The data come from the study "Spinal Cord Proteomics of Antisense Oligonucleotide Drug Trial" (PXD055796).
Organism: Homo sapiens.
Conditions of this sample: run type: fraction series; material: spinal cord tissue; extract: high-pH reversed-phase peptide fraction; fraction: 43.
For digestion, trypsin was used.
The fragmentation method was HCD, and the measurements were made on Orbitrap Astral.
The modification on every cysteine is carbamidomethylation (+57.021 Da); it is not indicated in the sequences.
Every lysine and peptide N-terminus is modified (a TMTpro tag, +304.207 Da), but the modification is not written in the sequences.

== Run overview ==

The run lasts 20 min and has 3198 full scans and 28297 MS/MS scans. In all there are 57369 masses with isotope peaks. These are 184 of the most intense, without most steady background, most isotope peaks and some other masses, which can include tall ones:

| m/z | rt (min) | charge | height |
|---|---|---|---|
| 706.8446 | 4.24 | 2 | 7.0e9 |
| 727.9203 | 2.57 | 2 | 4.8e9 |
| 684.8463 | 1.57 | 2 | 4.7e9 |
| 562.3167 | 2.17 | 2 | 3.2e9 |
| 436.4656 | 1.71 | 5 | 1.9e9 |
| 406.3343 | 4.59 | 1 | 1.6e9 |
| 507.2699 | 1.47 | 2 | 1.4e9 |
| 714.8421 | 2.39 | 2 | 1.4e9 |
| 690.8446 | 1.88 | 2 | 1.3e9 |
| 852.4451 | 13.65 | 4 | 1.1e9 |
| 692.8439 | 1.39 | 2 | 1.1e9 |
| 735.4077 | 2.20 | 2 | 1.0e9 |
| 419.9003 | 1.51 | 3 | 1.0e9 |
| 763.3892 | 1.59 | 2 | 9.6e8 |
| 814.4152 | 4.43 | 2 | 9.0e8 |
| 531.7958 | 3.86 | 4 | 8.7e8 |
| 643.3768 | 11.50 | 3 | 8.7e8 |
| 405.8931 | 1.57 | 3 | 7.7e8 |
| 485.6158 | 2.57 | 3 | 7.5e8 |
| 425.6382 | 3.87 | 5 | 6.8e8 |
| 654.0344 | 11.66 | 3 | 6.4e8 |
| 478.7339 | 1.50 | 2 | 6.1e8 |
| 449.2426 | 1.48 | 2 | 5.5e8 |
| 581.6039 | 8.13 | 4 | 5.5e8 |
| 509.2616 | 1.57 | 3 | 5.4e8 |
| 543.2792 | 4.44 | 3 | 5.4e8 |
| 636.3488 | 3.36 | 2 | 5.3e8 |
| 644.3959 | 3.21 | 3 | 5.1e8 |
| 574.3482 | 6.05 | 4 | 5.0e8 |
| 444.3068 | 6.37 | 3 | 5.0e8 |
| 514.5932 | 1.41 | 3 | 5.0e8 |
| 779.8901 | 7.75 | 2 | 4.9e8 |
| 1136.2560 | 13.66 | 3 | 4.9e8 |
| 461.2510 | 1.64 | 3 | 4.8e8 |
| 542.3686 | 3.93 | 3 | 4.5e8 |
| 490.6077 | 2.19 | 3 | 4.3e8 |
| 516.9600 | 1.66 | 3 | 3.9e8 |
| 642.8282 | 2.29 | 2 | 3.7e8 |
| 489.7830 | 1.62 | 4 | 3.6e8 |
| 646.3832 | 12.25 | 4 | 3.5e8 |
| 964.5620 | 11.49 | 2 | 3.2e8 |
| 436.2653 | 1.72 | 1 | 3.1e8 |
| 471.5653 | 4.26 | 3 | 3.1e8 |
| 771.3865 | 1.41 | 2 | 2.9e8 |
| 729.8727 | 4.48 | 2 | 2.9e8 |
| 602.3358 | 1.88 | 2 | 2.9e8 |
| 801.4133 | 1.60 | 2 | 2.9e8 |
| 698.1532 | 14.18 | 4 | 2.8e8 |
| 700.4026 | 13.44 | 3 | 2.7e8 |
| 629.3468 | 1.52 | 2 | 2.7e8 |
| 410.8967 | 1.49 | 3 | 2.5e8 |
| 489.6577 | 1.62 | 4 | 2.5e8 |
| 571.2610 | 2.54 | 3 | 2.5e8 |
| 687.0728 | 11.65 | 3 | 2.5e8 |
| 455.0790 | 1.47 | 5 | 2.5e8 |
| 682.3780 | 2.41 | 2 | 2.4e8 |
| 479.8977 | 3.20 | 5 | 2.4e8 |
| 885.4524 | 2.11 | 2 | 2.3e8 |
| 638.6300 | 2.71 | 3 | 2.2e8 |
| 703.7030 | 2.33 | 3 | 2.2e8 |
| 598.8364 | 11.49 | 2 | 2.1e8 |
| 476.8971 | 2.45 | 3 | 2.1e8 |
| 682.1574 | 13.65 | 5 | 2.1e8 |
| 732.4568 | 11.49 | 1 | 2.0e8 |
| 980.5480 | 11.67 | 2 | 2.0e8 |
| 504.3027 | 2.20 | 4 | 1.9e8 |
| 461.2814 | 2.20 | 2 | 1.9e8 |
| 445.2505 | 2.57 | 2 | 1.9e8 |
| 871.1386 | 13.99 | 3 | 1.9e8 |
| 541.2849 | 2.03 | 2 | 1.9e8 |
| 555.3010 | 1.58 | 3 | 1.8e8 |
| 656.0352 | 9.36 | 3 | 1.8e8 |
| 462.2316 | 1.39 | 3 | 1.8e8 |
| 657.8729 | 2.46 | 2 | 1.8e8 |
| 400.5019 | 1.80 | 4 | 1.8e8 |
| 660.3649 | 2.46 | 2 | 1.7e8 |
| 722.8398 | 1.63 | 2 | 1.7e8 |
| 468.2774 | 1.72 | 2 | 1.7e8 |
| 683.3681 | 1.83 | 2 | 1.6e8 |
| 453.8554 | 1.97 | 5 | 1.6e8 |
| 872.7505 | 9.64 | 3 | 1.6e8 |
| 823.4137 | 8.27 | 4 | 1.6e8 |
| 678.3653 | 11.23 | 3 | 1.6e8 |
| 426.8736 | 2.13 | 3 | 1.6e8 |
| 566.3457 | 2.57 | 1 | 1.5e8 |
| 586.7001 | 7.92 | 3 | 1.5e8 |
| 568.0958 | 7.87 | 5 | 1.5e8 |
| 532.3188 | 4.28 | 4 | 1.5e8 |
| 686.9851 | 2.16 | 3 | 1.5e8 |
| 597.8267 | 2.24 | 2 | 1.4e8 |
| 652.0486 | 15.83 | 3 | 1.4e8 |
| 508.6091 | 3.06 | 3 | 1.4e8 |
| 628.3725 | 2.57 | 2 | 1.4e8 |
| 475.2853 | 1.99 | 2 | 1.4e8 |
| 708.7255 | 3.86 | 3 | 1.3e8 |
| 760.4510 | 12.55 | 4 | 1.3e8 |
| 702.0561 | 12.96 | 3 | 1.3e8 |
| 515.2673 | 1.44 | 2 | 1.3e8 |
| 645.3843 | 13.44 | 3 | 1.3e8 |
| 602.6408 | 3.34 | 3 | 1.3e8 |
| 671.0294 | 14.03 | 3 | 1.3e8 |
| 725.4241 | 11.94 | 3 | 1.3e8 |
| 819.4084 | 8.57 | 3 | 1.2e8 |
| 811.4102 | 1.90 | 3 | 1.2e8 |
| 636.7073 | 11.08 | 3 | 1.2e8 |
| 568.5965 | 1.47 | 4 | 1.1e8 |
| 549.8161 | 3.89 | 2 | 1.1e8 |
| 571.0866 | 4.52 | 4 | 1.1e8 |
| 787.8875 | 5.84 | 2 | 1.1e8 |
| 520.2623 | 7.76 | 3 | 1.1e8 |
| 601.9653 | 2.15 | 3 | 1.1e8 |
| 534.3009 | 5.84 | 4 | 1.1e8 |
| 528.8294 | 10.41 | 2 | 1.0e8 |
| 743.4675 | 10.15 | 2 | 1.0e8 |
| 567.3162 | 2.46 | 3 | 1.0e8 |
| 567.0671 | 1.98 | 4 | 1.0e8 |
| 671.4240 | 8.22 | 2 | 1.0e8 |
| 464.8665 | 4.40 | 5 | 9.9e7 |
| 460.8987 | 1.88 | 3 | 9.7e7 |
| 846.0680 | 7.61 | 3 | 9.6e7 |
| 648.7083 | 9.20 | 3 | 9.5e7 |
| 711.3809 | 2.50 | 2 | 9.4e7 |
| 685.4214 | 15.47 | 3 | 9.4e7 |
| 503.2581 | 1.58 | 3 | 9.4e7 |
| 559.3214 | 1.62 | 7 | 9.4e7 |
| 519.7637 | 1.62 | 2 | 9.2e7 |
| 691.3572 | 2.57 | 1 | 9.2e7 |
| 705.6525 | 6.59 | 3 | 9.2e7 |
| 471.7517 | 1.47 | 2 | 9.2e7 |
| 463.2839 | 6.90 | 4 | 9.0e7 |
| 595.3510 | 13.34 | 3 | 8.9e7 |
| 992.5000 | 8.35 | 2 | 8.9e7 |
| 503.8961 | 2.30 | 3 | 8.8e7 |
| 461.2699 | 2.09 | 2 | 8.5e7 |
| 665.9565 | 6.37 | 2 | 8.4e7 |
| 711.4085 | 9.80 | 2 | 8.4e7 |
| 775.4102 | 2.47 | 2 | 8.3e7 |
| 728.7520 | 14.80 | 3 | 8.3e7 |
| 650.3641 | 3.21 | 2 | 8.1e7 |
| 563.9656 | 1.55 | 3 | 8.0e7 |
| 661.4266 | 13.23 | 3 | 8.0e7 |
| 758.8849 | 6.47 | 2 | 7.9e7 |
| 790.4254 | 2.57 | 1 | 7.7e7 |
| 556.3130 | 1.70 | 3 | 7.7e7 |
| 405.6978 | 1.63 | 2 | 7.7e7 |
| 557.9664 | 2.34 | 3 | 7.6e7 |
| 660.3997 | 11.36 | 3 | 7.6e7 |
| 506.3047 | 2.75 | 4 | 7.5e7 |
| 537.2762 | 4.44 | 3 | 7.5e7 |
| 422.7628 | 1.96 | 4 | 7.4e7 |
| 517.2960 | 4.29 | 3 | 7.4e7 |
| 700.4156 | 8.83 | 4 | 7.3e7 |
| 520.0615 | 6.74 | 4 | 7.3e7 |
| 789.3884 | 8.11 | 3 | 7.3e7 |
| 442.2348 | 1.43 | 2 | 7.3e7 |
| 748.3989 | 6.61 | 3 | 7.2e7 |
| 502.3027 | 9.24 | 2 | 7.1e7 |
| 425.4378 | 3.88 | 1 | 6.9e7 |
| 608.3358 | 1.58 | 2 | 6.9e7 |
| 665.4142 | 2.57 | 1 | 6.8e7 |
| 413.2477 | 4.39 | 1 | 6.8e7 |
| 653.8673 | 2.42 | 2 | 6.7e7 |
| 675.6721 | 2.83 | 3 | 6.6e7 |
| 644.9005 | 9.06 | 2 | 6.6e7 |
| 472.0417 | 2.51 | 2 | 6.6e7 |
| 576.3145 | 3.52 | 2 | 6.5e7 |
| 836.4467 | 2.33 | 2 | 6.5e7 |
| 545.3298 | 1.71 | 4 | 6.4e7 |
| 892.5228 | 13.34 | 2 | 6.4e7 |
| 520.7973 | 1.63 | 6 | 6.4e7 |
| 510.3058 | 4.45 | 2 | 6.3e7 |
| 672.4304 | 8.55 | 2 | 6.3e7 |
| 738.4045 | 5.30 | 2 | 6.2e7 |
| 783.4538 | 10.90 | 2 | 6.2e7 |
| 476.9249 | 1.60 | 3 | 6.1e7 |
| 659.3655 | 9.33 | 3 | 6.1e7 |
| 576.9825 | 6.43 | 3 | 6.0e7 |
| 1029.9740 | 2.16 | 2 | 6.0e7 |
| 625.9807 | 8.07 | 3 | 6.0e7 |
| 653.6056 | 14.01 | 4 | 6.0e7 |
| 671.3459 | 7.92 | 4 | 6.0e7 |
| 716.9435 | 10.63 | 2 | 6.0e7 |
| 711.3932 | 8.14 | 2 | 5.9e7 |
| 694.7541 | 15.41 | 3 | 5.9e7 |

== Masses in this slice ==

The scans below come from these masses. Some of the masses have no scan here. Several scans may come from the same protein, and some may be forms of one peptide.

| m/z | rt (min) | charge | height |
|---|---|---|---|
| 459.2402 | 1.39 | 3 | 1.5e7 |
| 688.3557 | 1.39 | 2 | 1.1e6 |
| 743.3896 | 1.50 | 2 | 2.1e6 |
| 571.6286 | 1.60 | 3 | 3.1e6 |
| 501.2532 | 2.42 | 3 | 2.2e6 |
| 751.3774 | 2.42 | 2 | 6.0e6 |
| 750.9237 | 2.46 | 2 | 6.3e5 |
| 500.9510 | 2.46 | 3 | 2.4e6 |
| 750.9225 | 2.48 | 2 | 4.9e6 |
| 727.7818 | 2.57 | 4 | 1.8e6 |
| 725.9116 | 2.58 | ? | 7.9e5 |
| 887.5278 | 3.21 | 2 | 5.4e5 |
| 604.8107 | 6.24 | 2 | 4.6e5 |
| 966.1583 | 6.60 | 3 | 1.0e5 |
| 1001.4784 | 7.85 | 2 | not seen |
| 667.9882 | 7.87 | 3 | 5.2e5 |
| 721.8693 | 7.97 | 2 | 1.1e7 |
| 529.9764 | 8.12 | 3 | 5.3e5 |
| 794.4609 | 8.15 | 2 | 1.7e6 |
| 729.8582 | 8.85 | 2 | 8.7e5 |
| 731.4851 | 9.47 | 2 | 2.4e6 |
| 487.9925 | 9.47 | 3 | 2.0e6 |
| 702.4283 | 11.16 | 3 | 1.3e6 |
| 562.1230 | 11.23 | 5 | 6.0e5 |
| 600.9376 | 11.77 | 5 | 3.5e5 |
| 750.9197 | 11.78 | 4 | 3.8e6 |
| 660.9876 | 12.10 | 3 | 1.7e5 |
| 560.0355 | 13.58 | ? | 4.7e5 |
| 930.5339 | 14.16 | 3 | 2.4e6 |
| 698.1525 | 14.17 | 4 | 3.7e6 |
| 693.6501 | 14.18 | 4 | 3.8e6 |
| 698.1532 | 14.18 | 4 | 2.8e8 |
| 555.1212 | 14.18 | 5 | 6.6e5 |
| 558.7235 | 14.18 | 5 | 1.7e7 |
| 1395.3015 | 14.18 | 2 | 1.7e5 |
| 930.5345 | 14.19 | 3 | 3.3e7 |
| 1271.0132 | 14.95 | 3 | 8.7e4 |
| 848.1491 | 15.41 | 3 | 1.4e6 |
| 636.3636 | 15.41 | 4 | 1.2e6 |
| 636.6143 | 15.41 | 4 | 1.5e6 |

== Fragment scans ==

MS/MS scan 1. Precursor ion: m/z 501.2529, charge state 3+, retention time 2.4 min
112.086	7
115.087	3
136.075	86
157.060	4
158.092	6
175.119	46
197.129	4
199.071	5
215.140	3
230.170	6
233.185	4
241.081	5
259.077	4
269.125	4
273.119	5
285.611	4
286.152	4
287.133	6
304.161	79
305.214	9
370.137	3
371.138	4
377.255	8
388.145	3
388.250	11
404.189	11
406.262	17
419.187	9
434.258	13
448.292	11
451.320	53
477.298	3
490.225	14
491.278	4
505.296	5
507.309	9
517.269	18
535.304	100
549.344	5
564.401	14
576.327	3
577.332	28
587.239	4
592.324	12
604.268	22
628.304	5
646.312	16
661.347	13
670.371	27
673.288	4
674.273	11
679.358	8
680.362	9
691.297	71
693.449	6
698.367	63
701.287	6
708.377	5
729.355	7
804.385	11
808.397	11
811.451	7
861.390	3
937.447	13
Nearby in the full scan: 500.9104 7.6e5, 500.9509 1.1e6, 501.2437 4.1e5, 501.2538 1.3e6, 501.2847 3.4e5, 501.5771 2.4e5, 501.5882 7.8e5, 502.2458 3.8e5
Annotated peaks: 175.119: y1+ +R | 304.161: y2+ +E | 419.187: y3+ +D | 490.225: y4+ +A | 604.268: y5+ +N | 691.297: y6+ +S | 804.385: y7+ +L | 406.262: b1+ +T | 535.304: b2+ +E | 698.367: b3+ +Y | 811.451: b4+ +L | 158.092: y1-NH3+ | 286.152: y2-H2O+ | 287.133: y2-NH3+ | 587.239: y5-NH3+ | 673.288: y6-H2O+ | 674.273: y6-NH3+ | 680.362: b3-H2O+ | 507.309: a2+ | 670.371: a3+ | 273.119: SNA internal | 388.145: SNAD internal | 112.086: imm R-NH3 | 136.075: imm Y | 305.214: intact tag
Plausible peptides:
  TEYLSNADER (99%)

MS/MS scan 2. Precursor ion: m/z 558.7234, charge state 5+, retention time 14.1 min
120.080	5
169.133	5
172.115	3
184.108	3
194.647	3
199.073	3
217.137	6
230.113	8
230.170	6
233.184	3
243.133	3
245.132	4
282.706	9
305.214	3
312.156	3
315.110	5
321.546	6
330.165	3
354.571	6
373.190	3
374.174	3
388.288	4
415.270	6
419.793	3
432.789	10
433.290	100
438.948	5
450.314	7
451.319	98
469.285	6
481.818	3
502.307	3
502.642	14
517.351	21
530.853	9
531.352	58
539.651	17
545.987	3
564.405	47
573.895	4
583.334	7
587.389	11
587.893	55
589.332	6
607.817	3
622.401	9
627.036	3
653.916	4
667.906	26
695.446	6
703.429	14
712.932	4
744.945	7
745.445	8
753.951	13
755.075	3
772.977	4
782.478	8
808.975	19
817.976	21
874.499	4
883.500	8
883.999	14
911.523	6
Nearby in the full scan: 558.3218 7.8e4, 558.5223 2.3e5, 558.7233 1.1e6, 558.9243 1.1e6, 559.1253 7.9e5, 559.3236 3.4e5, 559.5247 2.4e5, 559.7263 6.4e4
Annotated peaks: 451.319: y1+ +K | 564.405: y2+ +I | 282.706: y2++ | 695.446: y3+ +M | 782.478: y4+ +S | 911.523: y5+ +E | 433.290: b3++ +AGK | 481.818: b4++ +P | 531.352: b5++ +V | 587.893: b6++ +I | 667.906: b7++ +C | 703.429: b8++ +A | 753.951: b9++ +T | 817.976: b10++ +Q | 883.500: b11++ +M | 744.945: b9-H2O++ | 745.445: b9-NH3++ | 808.975: b10-H2O++ | 874.499: b11-H2O++ | 217.137: ML-CO internal | 230.113: TQ internal | 243.133: LE internal | 245.132: ML internal | 312.156: LES-H2O internal | 330.165: LES internal | 373.190: VIC internal | 374.174: MLE internal | 305.214: intact tag | 883.999: b11++ M+1
Plausible peptides:
  AGKPVICATQMLESMIK (99%)

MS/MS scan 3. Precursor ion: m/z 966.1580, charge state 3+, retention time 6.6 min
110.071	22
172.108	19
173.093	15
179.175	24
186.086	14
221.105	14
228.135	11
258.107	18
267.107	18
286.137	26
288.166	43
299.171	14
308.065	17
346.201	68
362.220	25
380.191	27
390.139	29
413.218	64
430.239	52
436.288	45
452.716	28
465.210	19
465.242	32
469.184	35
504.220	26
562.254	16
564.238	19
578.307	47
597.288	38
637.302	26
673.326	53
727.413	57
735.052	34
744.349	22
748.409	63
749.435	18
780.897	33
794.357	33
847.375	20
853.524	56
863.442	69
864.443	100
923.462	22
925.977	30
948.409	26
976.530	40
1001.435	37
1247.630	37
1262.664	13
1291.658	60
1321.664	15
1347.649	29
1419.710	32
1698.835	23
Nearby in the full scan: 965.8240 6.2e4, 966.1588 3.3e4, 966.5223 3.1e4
Annotated peaks: 430.239: y4+ | 673.326: y6+ +NE | 923.462: y8+ +HL | 578.307: b3+ +TGD | 748.409: b5+ +LG | 863.442: b6+ +D | 976.530: b7+ +I | 1419.710: b11+ | 413.218: y4-NH3+ | 1247.630: y11-H2O+ | 286.137: GDL internal | 299.171: INA internal | 380.191: EHL internal | 110.071: imm H | 864.443: b6+ M+1
Plausible peptides:
  TGDLGDINAEQ(+0.98)LPGREHLNEPGTR with an M+2 precursor (55%)
  TGDLGDIN(+0.98)AEQLPGREHLNEPGTR with an M+2 precursor (30%)

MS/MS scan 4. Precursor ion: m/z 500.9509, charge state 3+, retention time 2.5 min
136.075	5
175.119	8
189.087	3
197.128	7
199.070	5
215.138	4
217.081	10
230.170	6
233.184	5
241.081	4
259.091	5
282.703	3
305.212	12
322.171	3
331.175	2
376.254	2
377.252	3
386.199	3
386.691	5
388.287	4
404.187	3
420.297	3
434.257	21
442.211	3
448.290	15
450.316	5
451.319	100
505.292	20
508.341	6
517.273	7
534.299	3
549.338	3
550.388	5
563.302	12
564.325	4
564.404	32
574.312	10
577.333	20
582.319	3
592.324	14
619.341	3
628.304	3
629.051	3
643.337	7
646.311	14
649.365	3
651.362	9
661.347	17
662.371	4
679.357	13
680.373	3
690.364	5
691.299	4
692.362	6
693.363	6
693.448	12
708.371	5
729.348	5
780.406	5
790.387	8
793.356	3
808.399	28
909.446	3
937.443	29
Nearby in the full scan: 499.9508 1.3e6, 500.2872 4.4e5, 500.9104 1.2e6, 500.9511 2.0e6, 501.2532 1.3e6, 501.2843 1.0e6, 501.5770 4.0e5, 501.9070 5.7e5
Annotated peaks: 451.319: y1+ +K | 564.404: y2+ +L | 282.703: y2++ | 693.448: y3+ +E | 534.299: y7++ | 434.257: b1+ +E | 505.292: b2+ +A | 592.324: b3+ +S | 679.357: b4+ +S | 808.399: b5+ +E | 937.443: b6+ +E | 574.312: b3-H2O+ | 661.347: b4-H2O+ | 790.387: b5-H2O+ | 564.325: a3+ | 651.362: a4+ | 780.406: a5+ | 909.446: a6+ | 189.087: SE-CO internal | 199.070: SE-H2O internal | 217.081: SE internal | 241.081: EE-H2O internal | 259.091: EE internal | 305.212: intact tag
Plausible peptides:
  EASSEELK (99%)

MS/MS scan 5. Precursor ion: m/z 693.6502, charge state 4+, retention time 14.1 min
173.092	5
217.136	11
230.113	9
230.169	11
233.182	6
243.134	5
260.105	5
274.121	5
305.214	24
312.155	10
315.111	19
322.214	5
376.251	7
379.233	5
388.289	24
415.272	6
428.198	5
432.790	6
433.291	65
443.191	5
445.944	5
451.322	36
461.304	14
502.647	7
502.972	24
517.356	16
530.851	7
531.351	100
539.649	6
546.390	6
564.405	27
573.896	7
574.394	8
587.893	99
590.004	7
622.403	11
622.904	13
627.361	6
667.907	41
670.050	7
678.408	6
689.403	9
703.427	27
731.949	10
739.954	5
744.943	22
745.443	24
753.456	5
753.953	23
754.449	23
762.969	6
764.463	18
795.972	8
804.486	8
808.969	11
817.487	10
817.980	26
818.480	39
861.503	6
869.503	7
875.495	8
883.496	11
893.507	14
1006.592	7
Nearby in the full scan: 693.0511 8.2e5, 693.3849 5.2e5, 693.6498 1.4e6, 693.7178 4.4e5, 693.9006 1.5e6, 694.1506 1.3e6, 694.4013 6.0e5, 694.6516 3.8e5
Relative to scan 2, this peptide measures about 18.01 Da lighter. The peaks in common include scan 2's b6++, b7++, b8++, b9++, b10++, b11++, y1+ and y2+. Shifted by that mass: that scan's y4+ to 764.463, y5+ to 893.507.
Annotated peaks: 451.322: y1+ +K | 564.405: y2+ +I | 764.463: y4+ +S(-18.01)M | 893.507: y5+ +E | 1006.592: y6+ +L | 376.251: b1+ +A | 433.291: b3++ +GK | 531.351: b5++ +PV | 587.893: b6++ +I | 667.907: b7++ +C | 703.427: b8++ +A | 753.953: b9++ +T | 817.980: b10++ +Q | 883.496: b11++ +M | 546.390: y2-H2O+ | 875.495: y5-H2O+ | 744.943: b9-H2O++ | 745.443: b9-NH3++ | 808.969: b10-H2O++ | 173.092: AT internal | 230.113: TQ internal | 243.134: LE internal | 260.105: QM internal | 274.121: IC internal | 312.155: LES(-18.01) internal | 305.214: intact tag | 754.449: b9++ M+1 | 818.480: b10++ M+1
Plausible peptides:
  AGKPVICATQMLES(-18.01)MIK (85%)

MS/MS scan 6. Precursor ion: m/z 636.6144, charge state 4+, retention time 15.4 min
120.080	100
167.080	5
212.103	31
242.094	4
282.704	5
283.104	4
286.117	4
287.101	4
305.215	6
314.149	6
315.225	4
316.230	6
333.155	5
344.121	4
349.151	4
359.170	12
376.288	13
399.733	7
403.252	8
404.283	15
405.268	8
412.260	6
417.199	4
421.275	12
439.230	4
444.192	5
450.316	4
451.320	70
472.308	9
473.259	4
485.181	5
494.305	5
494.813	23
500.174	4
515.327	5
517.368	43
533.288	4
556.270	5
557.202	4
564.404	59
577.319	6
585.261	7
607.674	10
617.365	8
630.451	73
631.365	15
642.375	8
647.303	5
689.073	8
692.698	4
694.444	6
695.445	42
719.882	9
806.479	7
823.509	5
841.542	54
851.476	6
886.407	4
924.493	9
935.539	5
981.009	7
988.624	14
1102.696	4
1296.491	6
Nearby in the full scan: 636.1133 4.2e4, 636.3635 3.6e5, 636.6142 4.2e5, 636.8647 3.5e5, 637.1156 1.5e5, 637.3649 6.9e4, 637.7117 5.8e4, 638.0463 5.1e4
Annotated peaks: 451.320: y1+ +K | 564.404: y2+ +I | 282.704: y2++ | 695.445: y3+ +M | 823.509: y4+ +Q | 412.260: y4++ | 404.283: b1+ +V | 517.368: b2+ +I | 630.451: b3+ +L | 841.542: b5+ +PN | 988.624: b6+ +F | 806.479: y4-NH3+ | 376.288: a1+ | 212.103: PN internal | 287.101: GGDG internal | 333.155: GFQ internal | 344.121: NGGD internal | 359.170: PNF internal | 120.080: imm F | 305.215: intact tag
Plausible peptides:
  VILPNFLANGGDGFQMIK with an M+1 precursor (98%)

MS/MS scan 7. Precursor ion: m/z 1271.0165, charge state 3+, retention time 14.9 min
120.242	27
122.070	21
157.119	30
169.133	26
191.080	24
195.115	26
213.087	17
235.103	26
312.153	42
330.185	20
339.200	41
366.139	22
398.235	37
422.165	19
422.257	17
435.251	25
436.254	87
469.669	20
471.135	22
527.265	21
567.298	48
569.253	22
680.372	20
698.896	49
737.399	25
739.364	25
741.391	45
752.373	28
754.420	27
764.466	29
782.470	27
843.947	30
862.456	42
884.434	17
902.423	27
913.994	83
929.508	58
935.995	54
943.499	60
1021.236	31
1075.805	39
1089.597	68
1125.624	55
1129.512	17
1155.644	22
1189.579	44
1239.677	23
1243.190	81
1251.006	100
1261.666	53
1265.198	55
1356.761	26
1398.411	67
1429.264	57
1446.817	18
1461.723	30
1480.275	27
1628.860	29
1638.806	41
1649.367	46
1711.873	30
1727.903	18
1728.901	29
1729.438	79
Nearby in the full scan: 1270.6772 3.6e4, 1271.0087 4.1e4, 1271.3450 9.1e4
Annotated peaks: 782.470: y4+ | 1155.644: y7+ +MLE | 1728.901: y12+ | 1243.190: y17++ | 436.254: b1+ +M | 567.298: b2+ +M | 680.372: b3+ +I | 737.399: b4+ +G | 527.265: b6++ +RC | 764.466: y4-H2O+ | 1711.873: y12-NH3+
Plausible peptides:
  MMIGRCN(+0.98)RAGKPVICATQMLESMIK with an M+2 precursor (65%)
  MMIGRCNRAGKPVICATQ(+0.98)MLESMIK with an M+2 precursor (5%)

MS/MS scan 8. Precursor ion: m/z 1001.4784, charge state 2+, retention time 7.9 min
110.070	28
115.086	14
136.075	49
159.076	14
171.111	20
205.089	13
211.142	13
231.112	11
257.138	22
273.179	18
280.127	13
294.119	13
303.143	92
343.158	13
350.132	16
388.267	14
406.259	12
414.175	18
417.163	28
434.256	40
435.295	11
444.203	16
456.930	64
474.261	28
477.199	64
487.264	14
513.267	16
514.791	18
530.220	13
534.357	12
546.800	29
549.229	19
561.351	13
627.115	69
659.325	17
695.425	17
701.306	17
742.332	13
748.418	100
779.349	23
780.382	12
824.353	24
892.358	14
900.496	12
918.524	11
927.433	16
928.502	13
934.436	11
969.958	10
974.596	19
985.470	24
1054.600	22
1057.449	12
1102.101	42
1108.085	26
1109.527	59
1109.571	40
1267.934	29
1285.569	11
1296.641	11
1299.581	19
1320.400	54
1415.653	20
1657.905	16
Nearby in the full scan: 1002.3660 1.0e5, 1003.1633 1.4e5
Annotated peaks: 303.143: y2+ +HF | 748.418: b5+ | 1109.571: b8+ +PTY | 414.175: y3-NH3+ | 928.502: b7-H2O+ | 435.295: a2+ | 534.357: a3+ | 350.132: YDA internal | 477.199: PTYD internal | 110.070: imm H | 136.075: imm Y
Plausible peptides:
  GTVGEPTYDAEFQHF (30%)

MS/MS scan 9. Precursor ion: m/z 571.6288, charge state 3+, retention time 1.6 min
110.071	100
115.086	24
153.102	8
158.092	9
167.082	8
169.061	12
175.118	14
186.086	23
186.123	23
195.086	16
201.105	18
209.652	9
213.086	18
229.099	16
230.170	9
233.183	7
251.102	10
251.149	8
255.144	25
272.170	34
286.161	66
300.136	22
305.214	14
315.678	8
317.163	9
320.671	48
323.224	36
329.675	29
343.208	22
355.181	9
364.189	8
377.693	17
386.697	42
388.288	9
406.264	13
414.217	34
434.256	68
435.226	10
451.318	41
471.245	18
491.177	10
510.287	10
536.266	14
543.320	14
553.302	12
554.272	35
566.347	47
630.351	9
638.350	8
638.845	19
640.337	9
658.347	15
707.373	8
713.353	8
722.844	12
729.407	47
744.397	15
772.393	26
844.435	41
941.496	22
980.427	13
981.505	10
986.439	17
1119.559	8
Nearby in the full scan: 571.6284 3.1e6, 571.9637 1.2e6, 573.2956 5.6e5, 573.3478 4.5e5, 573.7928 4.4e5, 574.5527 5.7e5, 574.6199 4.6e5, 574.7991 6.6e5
Annotated peaks: 451.318: y1+ +K | 566.347: y2+ +D | 729.407: y3+ +Y | 844.435: y4+ +N(+0.98) | 941.496: y5+ +P | 471.245: y5++ | 434.256: b1+ +E | 286.161: b2++ +H | 658.347: b3+ +S | 329.675: b3++ | 772.393: b4+ +N | 386.697: b4++ | 435.226: b5++ +P | 553.302: b2-H2O+ | 640.337: b3-H2O+ | 320.671: b3-H2O++ | 377.693: b4-H2O++ | 406.264: a1+ | 543.320: a2+ | 630.351: a3+ | 744.397: a4+ | 213.086: PN(+0.98) internal | 491.177: PN(+0.98)YD internal | 110.071: imm H | 305.214: intact tag
Plausible peptides:
  EHSNPN(+0.98)YDK (99%)

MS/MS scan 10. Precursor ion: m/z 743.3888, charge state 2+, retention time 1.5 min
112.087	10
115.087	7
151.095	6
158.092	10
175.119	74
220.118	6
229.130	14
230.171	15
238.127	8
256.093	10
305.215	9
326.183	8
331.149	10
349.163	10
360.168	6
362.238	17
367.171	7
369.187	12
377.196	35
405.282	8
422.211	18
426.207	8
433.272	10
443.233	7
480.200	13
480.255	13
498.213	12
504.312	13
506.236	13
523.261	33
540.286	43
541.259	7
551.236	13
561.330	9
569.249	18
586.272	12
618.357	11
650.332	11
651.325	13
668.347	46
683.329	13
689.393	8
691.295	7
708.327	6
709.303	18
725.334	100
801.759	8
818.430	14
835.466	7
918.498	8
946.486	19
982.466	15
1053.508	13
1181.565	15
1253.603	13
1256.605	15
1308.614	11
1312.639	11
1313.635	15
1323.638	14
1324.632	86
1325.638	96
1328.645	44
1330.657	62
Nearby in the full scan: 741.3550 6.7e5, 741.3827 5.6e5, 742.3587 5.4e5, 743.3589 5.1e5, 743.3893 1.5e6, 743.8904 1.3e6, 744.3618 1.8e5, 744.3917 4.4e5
Annotated peaks: 175.119: y1+ +R | 443.233: y5+ | 540.286: y6+ +P | 668.347: y7+ +Q | 982.466: y11+ | 1053.508: y12+ +A | 362.238: b1+ +G | 433.272: b2+ +A | 504.312: b3+ +A | 561.330: b4+ +G | 618.357: b5+ +G | 689.393: b6+ +A | 818.430: b7+ +E | 946.486: b8+ +Q | 158.092: y1-NH3+ | 369.187: y4-NH3+ | 426.207: y5-NH3+ | 523.261: y6-NH3+ | 651.325: y7-NH3+ | 405.282: a2+ | 918.498: a8+ | 112.087: imm R-NH3 | 305.215: intact tag
Plausible peptides:
  GAAGGAEQPGPGGR (99%)

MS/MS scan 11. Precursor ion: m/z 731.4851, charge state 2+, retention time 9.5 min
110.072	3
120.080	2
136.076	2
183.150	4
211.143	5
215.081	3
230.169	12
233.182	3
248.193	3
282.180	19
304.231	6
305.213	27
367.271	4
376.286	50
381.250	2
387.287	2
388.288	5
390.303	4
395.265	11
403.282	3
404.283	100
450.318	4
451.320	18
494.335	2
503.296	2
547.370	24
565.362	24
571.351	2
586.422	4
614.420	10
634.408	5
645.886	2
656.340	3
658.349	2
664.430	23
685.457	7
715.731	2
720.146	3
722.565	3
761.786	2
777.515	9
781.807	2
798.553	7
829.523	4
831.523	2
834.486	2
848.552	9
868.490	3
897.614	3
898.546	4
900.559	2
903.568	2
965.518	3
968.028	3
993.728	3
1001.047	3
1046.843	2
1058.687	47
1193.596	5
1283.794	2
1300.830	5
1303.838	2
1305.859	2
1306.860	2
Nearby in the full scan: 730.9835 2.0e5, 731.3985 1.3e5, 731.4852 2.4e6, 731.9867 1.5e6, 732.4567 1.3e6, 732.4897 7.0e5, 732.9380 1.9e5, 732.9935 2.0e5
Annotated peaks: 451.320: y1+ +K | 565.362: y2+ +N | 664.430: y3+ +V | 777.515: y4+ +I | 848.552: y5+ +A | 1058.687: y7+ +PL | 404.283: b1+ +V | 614.420: b3+ +PL | 685.457: b4+ +A | 897.614: b6+ +IV | 831.523: y5-NH3+ | 376.286: a1+ | 586.422: a3+ | 183.150: PL-CO internal | 211.143: PL internal | 282.180: PLA internal | 395.265: PLAI internal | 494.335: PLAIV internal | 305.213: intact tag
Plausible peptides:
  VPLAIVNK (99%)

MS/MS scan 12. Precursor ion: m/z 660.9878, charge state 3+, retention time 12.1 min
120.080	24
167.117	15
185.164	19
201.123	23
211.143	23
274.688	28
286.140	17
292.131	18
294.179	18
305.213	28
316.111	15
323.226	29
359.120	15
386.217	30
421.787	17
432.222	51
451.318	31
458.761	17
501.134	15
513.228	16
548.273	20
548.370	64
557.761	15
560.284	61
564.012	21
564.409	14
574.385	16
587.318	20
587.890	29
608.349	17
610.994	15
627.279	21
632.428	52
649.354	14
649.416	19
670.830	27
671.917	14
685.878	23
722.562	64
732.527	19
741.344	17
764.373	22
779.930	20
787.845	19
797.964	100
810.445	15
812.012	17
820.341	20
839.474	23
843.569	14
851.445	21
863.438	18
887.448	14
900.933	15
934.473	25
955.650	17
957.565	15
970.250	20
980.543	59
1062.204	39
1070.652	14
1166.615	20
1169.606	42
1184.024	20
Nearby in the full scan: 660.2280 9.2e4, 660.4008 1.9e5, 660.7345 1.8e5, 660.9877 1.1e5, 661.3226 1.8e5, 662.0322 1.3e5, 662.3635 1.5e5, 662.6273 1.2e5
Annotated peaks: 292.131: y2+ +CI | 764.373: b5+ | 863.438: b6+ +V | 934.473: b7+ +A | 305.213: intact tag
Plausible peptides:
  AEGSDVANAVLDGADCI (80%)

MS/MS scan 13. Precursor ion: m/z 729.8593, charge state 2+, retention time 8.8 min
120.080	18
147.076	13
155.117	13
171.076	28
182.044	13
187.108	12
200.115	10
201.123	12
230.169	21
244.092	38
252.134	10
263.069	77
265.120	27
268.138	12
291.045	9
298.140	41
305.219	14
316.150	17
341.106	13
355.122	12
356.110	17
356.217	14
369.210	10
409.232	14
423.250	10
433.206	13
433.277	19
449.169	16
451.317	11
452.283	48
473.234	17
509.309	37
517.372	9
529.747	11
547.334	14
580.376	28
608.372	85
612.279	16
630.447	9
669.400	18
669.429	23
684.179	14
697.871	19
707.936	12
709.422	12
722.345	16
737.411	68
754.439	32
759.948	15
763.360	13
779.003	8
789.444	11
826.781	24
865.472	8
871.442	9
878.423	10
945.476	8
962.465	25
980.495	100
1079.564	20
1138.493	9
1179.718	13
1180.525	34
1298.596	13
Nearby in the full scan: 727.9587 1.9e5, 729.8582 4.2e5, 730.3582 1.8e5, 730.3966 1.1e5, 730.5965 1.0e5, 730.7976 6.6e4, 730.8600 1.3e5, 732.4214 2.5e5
Annotated peaks: 265.120: y2+ +M(+15.99)V | 452.283: b1+ +F | 509.309: b2+ +G | 608.372: b3+ +V | 737.411: b4+ +E | 865.472: b5+ +Q | 980.495: b6+ +D | 1079.564: b7+ +V | 201.123: y2-CH4SO+ | 316.150: y3-CH4SO+ | 580.376: a3+ | 709.422: a4+ | 120.080: imm F
Plausible peptides:
  FGVEQDVDM(+15.99)V (99%)

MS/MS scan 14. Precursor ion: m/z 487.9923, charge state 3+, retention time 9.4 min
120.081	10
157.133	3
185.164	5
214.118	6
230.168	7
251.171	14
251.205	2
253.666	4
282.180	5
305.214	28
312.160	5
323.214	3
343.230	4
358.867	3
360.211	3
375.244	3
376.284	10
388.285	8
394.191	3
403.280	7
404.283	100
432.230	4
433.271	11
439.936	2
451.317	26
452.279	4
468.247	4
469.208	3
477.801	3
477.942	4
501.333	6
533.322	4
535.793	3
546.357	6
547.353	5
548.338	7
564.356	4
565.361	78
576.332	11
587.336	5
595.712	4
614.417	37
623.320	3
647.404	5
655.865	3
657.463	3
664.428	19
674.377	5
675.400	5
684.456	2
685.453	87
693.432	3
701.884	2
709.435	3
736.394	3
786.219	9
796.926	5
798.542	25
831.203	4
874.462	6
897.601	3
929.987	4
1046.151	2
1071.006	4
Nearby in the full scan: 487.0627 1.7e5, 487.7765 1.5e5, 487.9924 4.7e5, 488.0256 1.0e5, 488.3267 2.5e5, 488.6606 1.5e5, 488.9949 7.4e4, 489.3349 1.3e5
The same neutral mass as scan 11, in a different charge state and at about the same time. The peaks in common include scan 11's b1+, b3+, b4+, b6+, y1+, y2+ and y3+.
Annotated peaks: 451.317: y1+ +K | 565.361: y2+ +N | 664.428: y3+ +V | 404.283: b1+ +V | 501.333: b2+ +P | 614.417: b3+ +L | 685.453: b4+ +A | 798.542: b5+ +I | 897.601: b6+ +V | 547.353: y2-H2O+ | 548.338: y2-NH3+ | 647.404: y3-NH3+ | 376.284: a1+ | 657.463: a4+ | 214.118: VN internal | 282.180: PLA internal | 305.214: intact tag
Plausible peptides:
  VPLAIVNK (99%)

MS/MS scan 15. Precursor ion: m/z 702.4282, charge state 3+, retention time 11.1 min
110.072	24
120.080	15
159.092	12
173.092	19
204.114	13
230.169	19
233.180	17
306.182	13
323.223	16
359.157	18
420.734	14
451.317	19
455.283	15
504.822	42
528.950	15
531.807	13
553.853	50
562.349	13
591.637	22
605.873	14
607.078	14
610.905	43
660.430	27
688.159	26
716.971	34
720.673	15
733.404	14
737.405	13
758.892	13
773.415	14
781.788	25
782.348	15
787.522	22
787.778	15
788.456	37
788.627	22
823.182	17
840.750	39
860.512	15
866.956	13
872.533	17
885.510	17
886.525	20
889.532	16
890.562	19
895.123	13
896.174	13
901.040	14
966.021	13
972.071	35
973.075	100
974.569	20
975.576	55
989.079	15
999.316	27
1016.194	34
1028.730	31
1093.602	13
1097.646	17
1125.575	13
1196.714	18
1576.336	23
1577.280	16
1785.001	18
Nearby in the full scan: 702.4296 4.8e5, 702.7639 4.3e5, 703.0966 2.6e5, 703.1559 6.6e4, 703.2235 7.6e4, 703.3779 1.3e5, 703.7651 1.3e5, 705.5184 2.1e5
Annotated peaks: 173.092: y2+ +PG | 1097.646: y10+ | 1196.714: y11+ +V | 455.283: b3++ +KGD | 504.822: b4++ +V | 660.430: b7++ +VIV | 716.971: b8++ +L | 159.092: imm W
Plausible peptides:
  KGDVVIVLTGWRPG (70%)

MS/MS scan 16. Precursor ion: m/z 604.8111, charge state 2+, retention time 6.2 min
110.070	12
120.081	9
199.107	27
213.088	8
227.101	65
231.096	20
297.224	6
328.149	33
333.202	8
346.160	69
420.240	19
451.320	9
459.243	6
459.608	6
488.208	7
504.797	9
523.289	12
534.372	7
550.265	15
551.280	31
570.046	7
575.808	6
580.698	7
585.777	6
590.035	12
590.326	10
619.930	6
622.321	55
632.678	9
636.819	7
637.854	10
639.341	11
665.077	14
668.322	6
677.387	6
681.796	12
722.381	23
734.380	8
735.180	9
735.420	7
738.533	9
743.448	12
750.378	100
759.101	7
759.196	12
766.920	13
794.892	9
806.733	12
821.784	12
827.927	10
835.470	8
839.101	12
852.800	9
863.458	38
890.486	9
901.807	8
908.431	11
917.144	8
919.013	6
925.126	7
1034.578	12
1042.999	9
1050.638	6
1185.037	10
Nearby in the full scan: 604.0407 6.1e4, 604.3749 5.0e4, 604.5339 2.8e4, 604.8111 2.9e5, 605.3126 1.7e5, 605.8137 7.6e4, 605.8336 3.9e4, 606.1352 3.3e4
Annotated peaks: 346.160: y3+ +PET | 459.243: y4+ +L | 420.240: b1+ +D | 551.280: b2+ +M | 622.321: b3+ +A | 750.378: b4+ +Q | 863.458: b5+ +L | 231.096: y2-H2O+ | 328.149: y3-H2O+ | 523.289: a2+ | 722.381: a4+ | 835.470: a5+ | 199.107: PE-CO internal | 227.101: PE internal
Plausible peptides:
  DMAQLPET (98%)

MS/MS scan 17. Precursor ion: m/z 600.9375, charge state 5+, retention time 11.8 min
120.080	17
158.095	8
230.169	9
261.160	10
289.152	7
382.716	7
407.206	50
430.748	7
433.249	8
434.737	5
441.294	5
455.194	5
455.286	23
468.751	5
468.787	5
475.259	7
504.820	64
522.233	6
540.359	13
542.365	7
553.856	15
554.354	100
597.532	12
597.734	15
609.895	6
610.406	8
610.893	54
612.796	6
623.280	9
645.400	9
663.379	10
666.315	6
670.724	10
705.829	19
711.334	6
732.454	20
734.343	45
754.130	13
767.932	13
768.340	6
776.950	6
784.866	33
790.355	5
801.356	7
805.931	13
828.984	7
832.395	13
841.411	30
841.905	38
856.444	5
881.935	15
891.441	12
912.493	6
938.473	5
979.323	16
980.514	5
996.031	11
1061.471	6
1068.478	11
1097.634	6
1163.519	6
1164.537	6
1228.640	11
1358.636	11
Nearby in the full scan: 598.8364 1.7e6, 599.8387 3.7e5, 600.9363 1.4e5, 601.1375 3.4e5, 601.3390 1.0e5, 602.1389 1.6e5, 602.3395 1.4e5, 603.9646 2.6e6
Annotated peaks: 407.206: y3+ +TMR | 522.233: y4+ +N(+0.98) | 623.280: y5+ +T | 1068.478: y10+ | 612.796: y11++ +R | 705.829: y12++ +W | 734.343: y13++ +G | 784.866: y14++ +T | 841.411: y15++ +L | 455.286: b3++ +KGD | 504.820: b4++ +V | 554.354: b5++ +V | 610.893: b6++ +I | 158.095: y1-NH3+ | 832.395: y15-H2O++ | 881.935: y16-H2O++ | 938.473: y17-H2O++ | 597.532: p-NH3^5 | 120.080: imm F | 597.734: p-NH3^5 M+1
Plausible peptides:
  KGDVVIVLTGWRPGSGFTN(+0.98)TMR (99%)

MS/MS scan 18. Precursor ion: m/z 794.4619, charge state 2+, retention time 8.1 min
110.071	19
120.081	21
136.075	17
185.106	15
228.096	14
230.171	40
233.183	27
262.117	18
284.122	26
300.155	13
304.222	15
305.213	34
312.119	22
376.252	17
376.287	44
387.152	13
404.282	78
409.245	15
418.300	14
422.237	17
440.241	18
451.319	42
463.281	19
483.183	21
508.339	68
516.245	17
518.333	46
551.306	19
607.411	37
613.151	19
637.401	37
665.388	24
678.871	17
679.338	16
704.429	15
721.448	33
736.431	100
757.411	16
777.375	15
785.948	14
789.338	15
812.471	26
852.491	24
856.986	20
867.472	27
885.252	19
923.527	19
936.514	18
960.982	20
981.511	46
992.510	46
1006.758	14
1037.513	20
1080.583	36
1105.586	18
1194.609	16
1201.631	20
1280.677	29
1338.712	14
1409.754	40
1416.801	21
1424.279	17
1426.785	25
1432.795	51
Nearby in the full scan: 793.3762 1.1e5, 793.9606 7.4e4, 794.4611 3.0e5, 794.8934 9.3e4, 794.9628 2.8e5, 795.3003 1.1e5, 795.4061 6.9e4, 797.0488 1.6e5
Annotated peaks: 451.319: y1+ +K | 508.339: y2+ +G | 607.411: y3+ +V | 721.448: y4+ +N | 852.491: y5+ +M | 923.527: y6+ +A | 404.282: b1+ +V | 518.333: b2+ +N | 665.388: b3+ +F | 736.431: b4+ +A | 867.472: b5+ +M | 981.511: b6+ +N | 1080.583: b7+ +V | 704.429: y4-NH3+ | 376.287: a1+ | 637.401: a3+ | 785.948: p-NH3++ | 262.117: NF internal | 120.081: imm F | 305.213: intact tag
Plausible peptides:
  VNFAMNVGK (99%)

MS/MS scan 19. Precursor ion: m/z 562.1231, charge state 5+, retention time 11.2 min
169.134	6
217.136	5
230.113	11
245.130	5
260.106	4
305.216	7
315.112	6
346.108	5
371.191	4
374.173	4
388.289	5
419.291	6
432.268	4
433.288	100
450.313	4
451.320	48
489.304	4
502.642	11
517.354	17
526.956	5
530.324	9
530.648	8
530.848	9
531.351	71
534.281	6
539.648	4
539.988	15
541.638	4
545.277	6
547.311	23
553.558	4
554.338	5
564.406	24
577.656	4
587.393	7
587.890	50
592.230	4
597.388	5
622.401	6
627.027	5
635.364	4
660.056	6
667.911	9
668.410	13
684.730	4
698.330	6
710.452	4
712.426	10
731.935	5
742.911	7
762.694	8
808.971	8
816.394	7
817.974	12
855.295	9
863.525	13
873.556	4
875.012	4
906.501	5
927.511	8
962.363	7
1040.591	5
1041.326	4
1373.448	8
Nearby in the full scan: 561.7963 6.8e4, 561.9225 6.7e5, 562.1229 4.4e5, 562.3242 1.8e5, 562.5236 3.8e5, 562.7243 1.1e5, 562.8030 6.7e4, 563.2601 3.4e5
Annotated peaks: 451.320: y1+ +K | 564.406: y2+ +I | 927.511: y5+ +ESM(+15.99) | 1040.591: y6+ +L | 816.394: y11++ | 433.288: b3++ +AGK | 531.351: b5++ +PV | 587.890: b6++ +I | 667.911: b7++ +C | 817.974: b10++ +ATQ | 808.971: b10-H2O++ | 217.136: ML-CO internal | 230.113: TQ internal | 245.130: ML internal | 260.106: QM internal | 374.173: MLE internal | 305.216: intact tag | 668.410: b7++ M+1
Plausible peptides:
  AGKPVICATQMLESM(+15.99)IK with an M+1 precursor (98%)

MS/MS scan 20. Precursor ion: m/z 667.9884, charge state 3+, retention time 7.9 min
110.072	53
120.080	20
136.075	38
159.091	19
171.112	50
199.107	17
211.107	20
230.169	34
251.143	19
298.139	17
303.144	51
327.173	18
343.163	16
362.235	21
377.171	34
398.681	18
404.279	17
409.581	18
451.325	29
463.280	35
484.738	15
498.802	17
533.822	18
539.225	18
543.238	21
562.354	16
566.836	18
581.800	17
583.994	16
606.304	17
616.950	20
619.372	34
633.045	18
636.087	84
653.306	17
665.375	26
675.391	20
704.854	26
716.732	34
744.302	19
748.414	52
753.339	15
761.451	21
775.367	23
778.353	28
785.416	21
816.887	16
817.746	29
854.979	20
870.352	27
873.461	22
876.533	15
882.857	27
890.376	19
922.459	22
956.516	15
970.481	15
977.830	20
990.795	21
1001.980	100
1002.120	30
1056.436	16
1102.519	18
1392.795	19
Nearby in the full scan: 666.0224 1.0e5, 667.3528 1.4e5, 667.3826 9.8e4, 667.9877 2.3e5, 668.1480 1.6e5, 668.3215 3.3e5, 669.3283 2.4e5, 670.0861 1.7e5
Annotated peaks: 303.144: y2+ +HF | 778.353: y6+ | 1056.436: y8+ +YD | 362.235: b1+ +G | 463.280: b2+ +T | 562.354: b3+ +V | 619.372: b4+ +G | 748.414: b5+ +E | 110.072: imm H | 120.080: imm F | 136.075: imm Y
Plausible peptides:
  GTVGEPTYDAEFQHF (99%)

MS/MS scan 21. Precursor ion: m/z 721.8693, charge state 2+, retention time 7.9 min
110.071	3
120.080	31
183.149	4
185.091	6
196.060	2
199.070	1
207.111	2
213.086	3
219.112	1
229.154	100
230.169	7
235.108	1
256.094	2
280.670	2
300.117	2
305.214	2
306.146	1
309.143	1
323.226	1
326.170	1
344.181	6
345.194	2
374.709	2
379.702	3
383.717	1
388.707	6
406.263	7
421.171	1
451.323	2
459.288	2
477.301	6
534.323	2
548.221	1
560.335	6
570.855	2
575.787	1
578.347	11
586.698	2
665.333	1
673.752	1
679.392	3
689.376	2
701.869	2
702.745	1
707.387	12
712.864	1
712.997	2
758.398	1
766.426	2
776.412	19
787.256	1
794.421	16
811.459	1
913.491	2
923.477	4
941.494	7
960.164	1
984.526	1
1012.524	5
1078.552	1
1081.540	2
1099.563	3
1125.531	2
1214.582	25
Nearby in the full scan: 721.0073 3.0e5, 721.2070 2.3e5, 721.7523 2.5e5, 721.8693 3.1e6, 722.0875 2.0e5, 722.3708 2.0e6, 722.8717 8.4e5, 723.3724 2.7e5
Annotated peaks: 229.154: y2+ +PI | 344.181: y3+ +D | 406.263: b1+ +T | 477.301: b2+ +A | 578.347: b3+ +T | 707.387: b4+ +E | 794.421: b5+ +S | 941.494: b6+ +F | 1012.524: b7+ +A | 1099.563: b8+ +S | 1214.582: b9+ +D | 326.170: y3-H2O+ | 459.288: b2-H2O+ | 560.335: b3-H2O+ | 689.376: b4-H2O+ | 776.412: b5-H2O+ | 923.477: b6-H2O+ | 1081.540: b8-H2O+ | 679.392: a4+ | 766.426: a5+ | 913.491: a6+ | 984.526: a7+ | 712.864: p-H2O++ | 185.091: DP-CO internal | 207.111: SF-CO internal | 213.086: DP internal | 219.112: FA internal | 235.108: SF internal | 300.117: SDP internal | 306.146: SFA internal | 421.171: FASD internal | 120.080: imm F | 305.214: intact tag
Plausible peptides:
  TATESFASDPI (99%)

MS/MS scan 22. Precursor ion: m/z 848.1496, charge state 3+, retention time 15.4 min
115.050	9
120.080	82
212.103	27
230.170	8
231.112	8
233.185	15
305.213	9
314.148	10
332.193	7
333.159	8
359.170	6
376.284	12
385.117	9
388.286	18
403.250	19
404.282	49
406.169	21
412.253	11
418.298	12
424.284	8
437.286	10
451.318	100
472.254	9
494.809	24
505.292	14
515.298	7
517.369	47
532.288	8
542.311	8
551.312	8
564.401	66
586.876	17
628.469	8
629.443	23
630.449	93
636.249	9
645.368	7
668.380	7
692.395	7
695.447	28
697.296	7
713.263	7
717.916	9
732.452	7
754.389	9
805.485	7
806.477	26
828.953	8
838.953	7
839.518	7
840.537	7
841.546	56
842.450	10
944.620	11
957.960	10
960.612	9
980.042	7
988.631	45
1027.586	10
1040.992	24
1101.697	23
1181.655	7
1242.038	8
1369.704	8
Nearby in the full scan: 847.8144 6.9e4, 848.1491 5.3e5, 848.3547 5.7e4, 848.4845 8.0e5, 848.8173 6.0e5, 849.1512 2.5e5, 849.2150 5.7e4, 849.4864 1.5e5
Annotated peaks: 451.318: y1+ +K | 564.401: y2+ +I | 695.447: y3+ +M | 412.253: y4++ +Q | 1027.586: y6+ +GF | 404.282: b1+ +V | 517.369: b2+ +I | 630.449: b3+ +L | 841.546: b5+ +PN | 1101.697: b7+ +FL | 805.485: y4-H2O+ | 806.477: y4-NH3+ | 842.450: y13-H2O++ | 376.284: a1+ | 115.050: GG internal | 212.103: PN internal | 332.193: FLA internal | 359.170: PNF internal | 472.254: LPNF internal | 120.080: imm F | 305.213: intact tag
Plausible peptides:
  VILPNFLANGGDGFQMIK (99%)

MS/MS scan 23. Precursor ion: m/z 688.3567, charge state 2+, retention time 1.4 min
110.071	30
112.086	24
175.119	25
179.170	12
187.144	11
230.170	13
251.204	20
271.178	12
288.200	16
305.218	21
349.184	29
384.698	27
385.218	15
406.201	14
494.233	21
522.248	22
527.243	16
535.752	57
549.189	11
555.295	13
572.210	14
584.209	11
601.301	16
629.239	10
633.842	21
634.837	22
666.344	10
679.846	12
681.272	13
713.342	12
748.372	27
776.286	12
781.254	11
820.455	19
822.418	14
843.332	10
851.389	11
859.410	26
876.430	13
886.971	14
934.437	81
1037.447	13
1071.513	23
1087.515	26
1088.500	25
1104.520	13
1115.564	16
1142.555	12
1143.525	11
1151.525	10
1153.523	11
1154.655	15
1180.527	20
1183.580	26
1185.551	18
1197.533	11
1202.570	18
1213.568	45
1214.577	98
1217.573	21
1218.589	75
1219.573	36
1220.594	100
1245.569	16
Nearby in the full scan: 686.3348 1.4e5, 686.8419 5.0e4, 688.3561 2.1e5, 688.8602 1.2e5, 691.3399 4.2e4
Annotated peaks: 175.119: y1+ +R | 288.200: y2+ +I | 748.372: y6+ | 934.437: y8+ +GE | 859.410: b5+ | 494.233: b6++ +Q | 1088.500: b7+ +T | 601.301: b8++ +I | 271.178: y2-NH3+ | 535.752: b7-H2O++ | 1183.580: b8-H2O+ | 679.846: p-NH3++ | 110.071: imm H | 112.086: imm R-NH3
Plausible peptides:
  HGECAQTIR (99%)

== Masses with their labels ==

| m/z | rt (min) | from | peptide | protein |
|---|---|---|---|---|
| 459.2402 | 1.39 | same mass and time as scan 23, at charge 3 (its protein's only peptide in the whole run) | HGECAQTIR | PLAA (rests on one peptide) |
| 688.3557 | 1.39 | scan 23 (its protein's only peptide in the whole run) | HGECAQTIR | PLAA (rests on one peptide) |
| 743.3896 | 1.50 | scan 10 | GAAGGAEQPGPGGR | PCYT2 |
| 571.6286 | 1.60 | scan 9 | EHSNPN(+0.98)YDK | DYNC1H1 |
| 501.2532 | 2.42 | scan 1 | TEYLSNADER | DYNC1H1 |
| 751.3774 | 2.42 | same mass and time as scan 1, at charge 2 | TEYLSNADER | DYNC1H1 |
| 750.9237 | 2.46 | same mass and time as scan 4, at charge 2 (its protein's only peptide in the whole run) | EASSEELK | DNAJC11 (rests on one peptide) |
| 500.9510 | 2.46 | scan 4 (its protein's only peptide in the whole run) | EASSEELK | DNAJC11 (rests on one peptide) |
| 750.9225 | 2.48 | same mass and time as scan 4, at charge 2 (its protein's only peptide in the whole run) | EASSEELK | DNAJC11 (rests on one peptide) |
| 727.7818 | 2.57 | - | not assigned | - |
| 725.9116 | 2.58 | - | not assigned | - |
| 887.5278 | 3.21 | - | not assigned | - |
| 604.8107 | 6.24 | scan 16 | DMAQLPET | MAP4 |
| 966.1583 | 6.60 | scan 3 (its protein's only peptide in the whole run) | TGDLGDINAEQ(+0.98)LPGREHLNEPGTR with an M+2 precursor (uncertain) | PLAA (rests on one peptide) |
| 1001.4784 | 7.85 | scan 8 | GTVGEPTYDAEFQHF (only a guess) | DYNC1H1, if the peptide is right |
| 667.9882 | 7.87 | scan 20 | GTVGEPTYDAEFQHF | DYNC1H1 |
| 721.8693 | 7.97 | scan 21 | TATESFASDPI | PKM |
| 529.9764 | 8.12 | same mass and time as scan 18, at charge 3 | VNFAMNVGK | PKM |
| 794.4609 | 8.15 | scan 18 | VNFAMNVGK | PKM |
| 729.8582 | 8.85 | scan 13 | FGVEQDVDM(+15.99)V | PKM |
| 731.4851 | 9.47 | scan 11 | VPLAIVNK | DYNC1H1 |
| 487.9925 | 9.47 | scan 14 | VPLAIVNK | DYNC1H1 |
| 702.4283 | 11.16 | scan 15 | KGDVVIVLTGWRPG (uncertain) | PKM, if the peptide is right |
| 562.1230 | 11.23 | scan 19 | AGKPVICATQMLESM(+15.99)IK with an M+1 precursor | PKM |
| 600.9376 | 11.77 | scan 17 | KGDVVIVLTGWRPGSGFTN(+0.98)TMR | PKM |
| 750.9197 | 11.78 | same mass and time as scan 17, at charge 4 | KGDVVIVLTGWRPGSGFTN(+0.98)TMR | PKM |
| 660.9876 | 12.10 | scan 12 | AEGSDVANAVLDGADCI (uncertain) | PKM, if the peptide is right |
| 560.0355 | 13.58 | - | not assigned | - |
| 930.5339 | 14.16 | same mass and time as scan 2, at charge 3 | AGKPVICATQMLESMIK | PKM |
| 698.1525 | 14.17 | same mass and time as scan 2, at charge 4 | AGKPVICATQMLESMIK | PKM |
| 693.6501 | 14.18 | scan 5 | AGKPVICATQMLES(-18.01)MIK | PKM |
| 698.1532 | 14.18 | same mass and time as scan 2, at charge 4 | AGKPVICATQMLESMIK | PKM |
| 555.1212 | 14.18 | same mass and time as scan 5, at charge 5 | AGKPVICATQMLES(-18.01)MIK | PKM |
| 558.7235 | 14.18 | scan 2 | AGKPVICATQMLESMIK | PKM |
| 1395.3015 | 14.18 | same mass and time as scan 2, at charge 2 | AGKPVICATQMLESMIK | PKM |
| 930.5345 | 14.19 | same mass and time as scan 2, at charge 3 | AGKPVICATQMLESMIK | PKM |
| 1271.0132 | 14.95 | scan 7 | MMIGRCN(+0.98)RAGKPVICATQMLESMIK with an M+2 precursor (uncertain) | PKM, if the peptide is right |
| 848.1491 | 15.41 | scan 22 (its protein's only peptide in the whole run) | VILPNFLANGGDGFQMIK | NT5E (rests on one peptide) |
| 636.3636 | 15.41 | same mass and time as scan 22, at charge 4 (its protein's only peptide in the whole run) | VILPNFLANGGDGFQMIK | NT5E (rests on one peptide) |
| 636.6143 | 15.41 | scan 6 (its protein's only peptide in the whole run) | VILPNFLANGGDGFQMIK with an M+1 precursor | NT5E (rests on one peptide) |

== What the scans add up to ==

- Scans 1, 9, 11, 14 and 20: 4 peptides of Cytoplasmic dynein 1 heavy chain 1 (DYNC1H1, Q14204). These scans cover residues 760-767, 1984-1992, 3550-3559 and 3894-3908 of its 4646 residues. Scan 8 may belong here too.
- Scans 2, 5, 13, 17, 18, 19 and 21: 5 peptides of Pyruvate kinase PKM (PKM, P14618). These scans cover residues 93-103, 231-240, 320-336, 490-498 and 505-526 of its 531 residues. Scans 7, 12 and 15 may belong here too.
- Scans 3 and 23: 2 peptides of Phospholipase A-2-activating protein (PLAA, Q9Y263). These scans cover residues 260-268 and 326-349 of its 795 residues.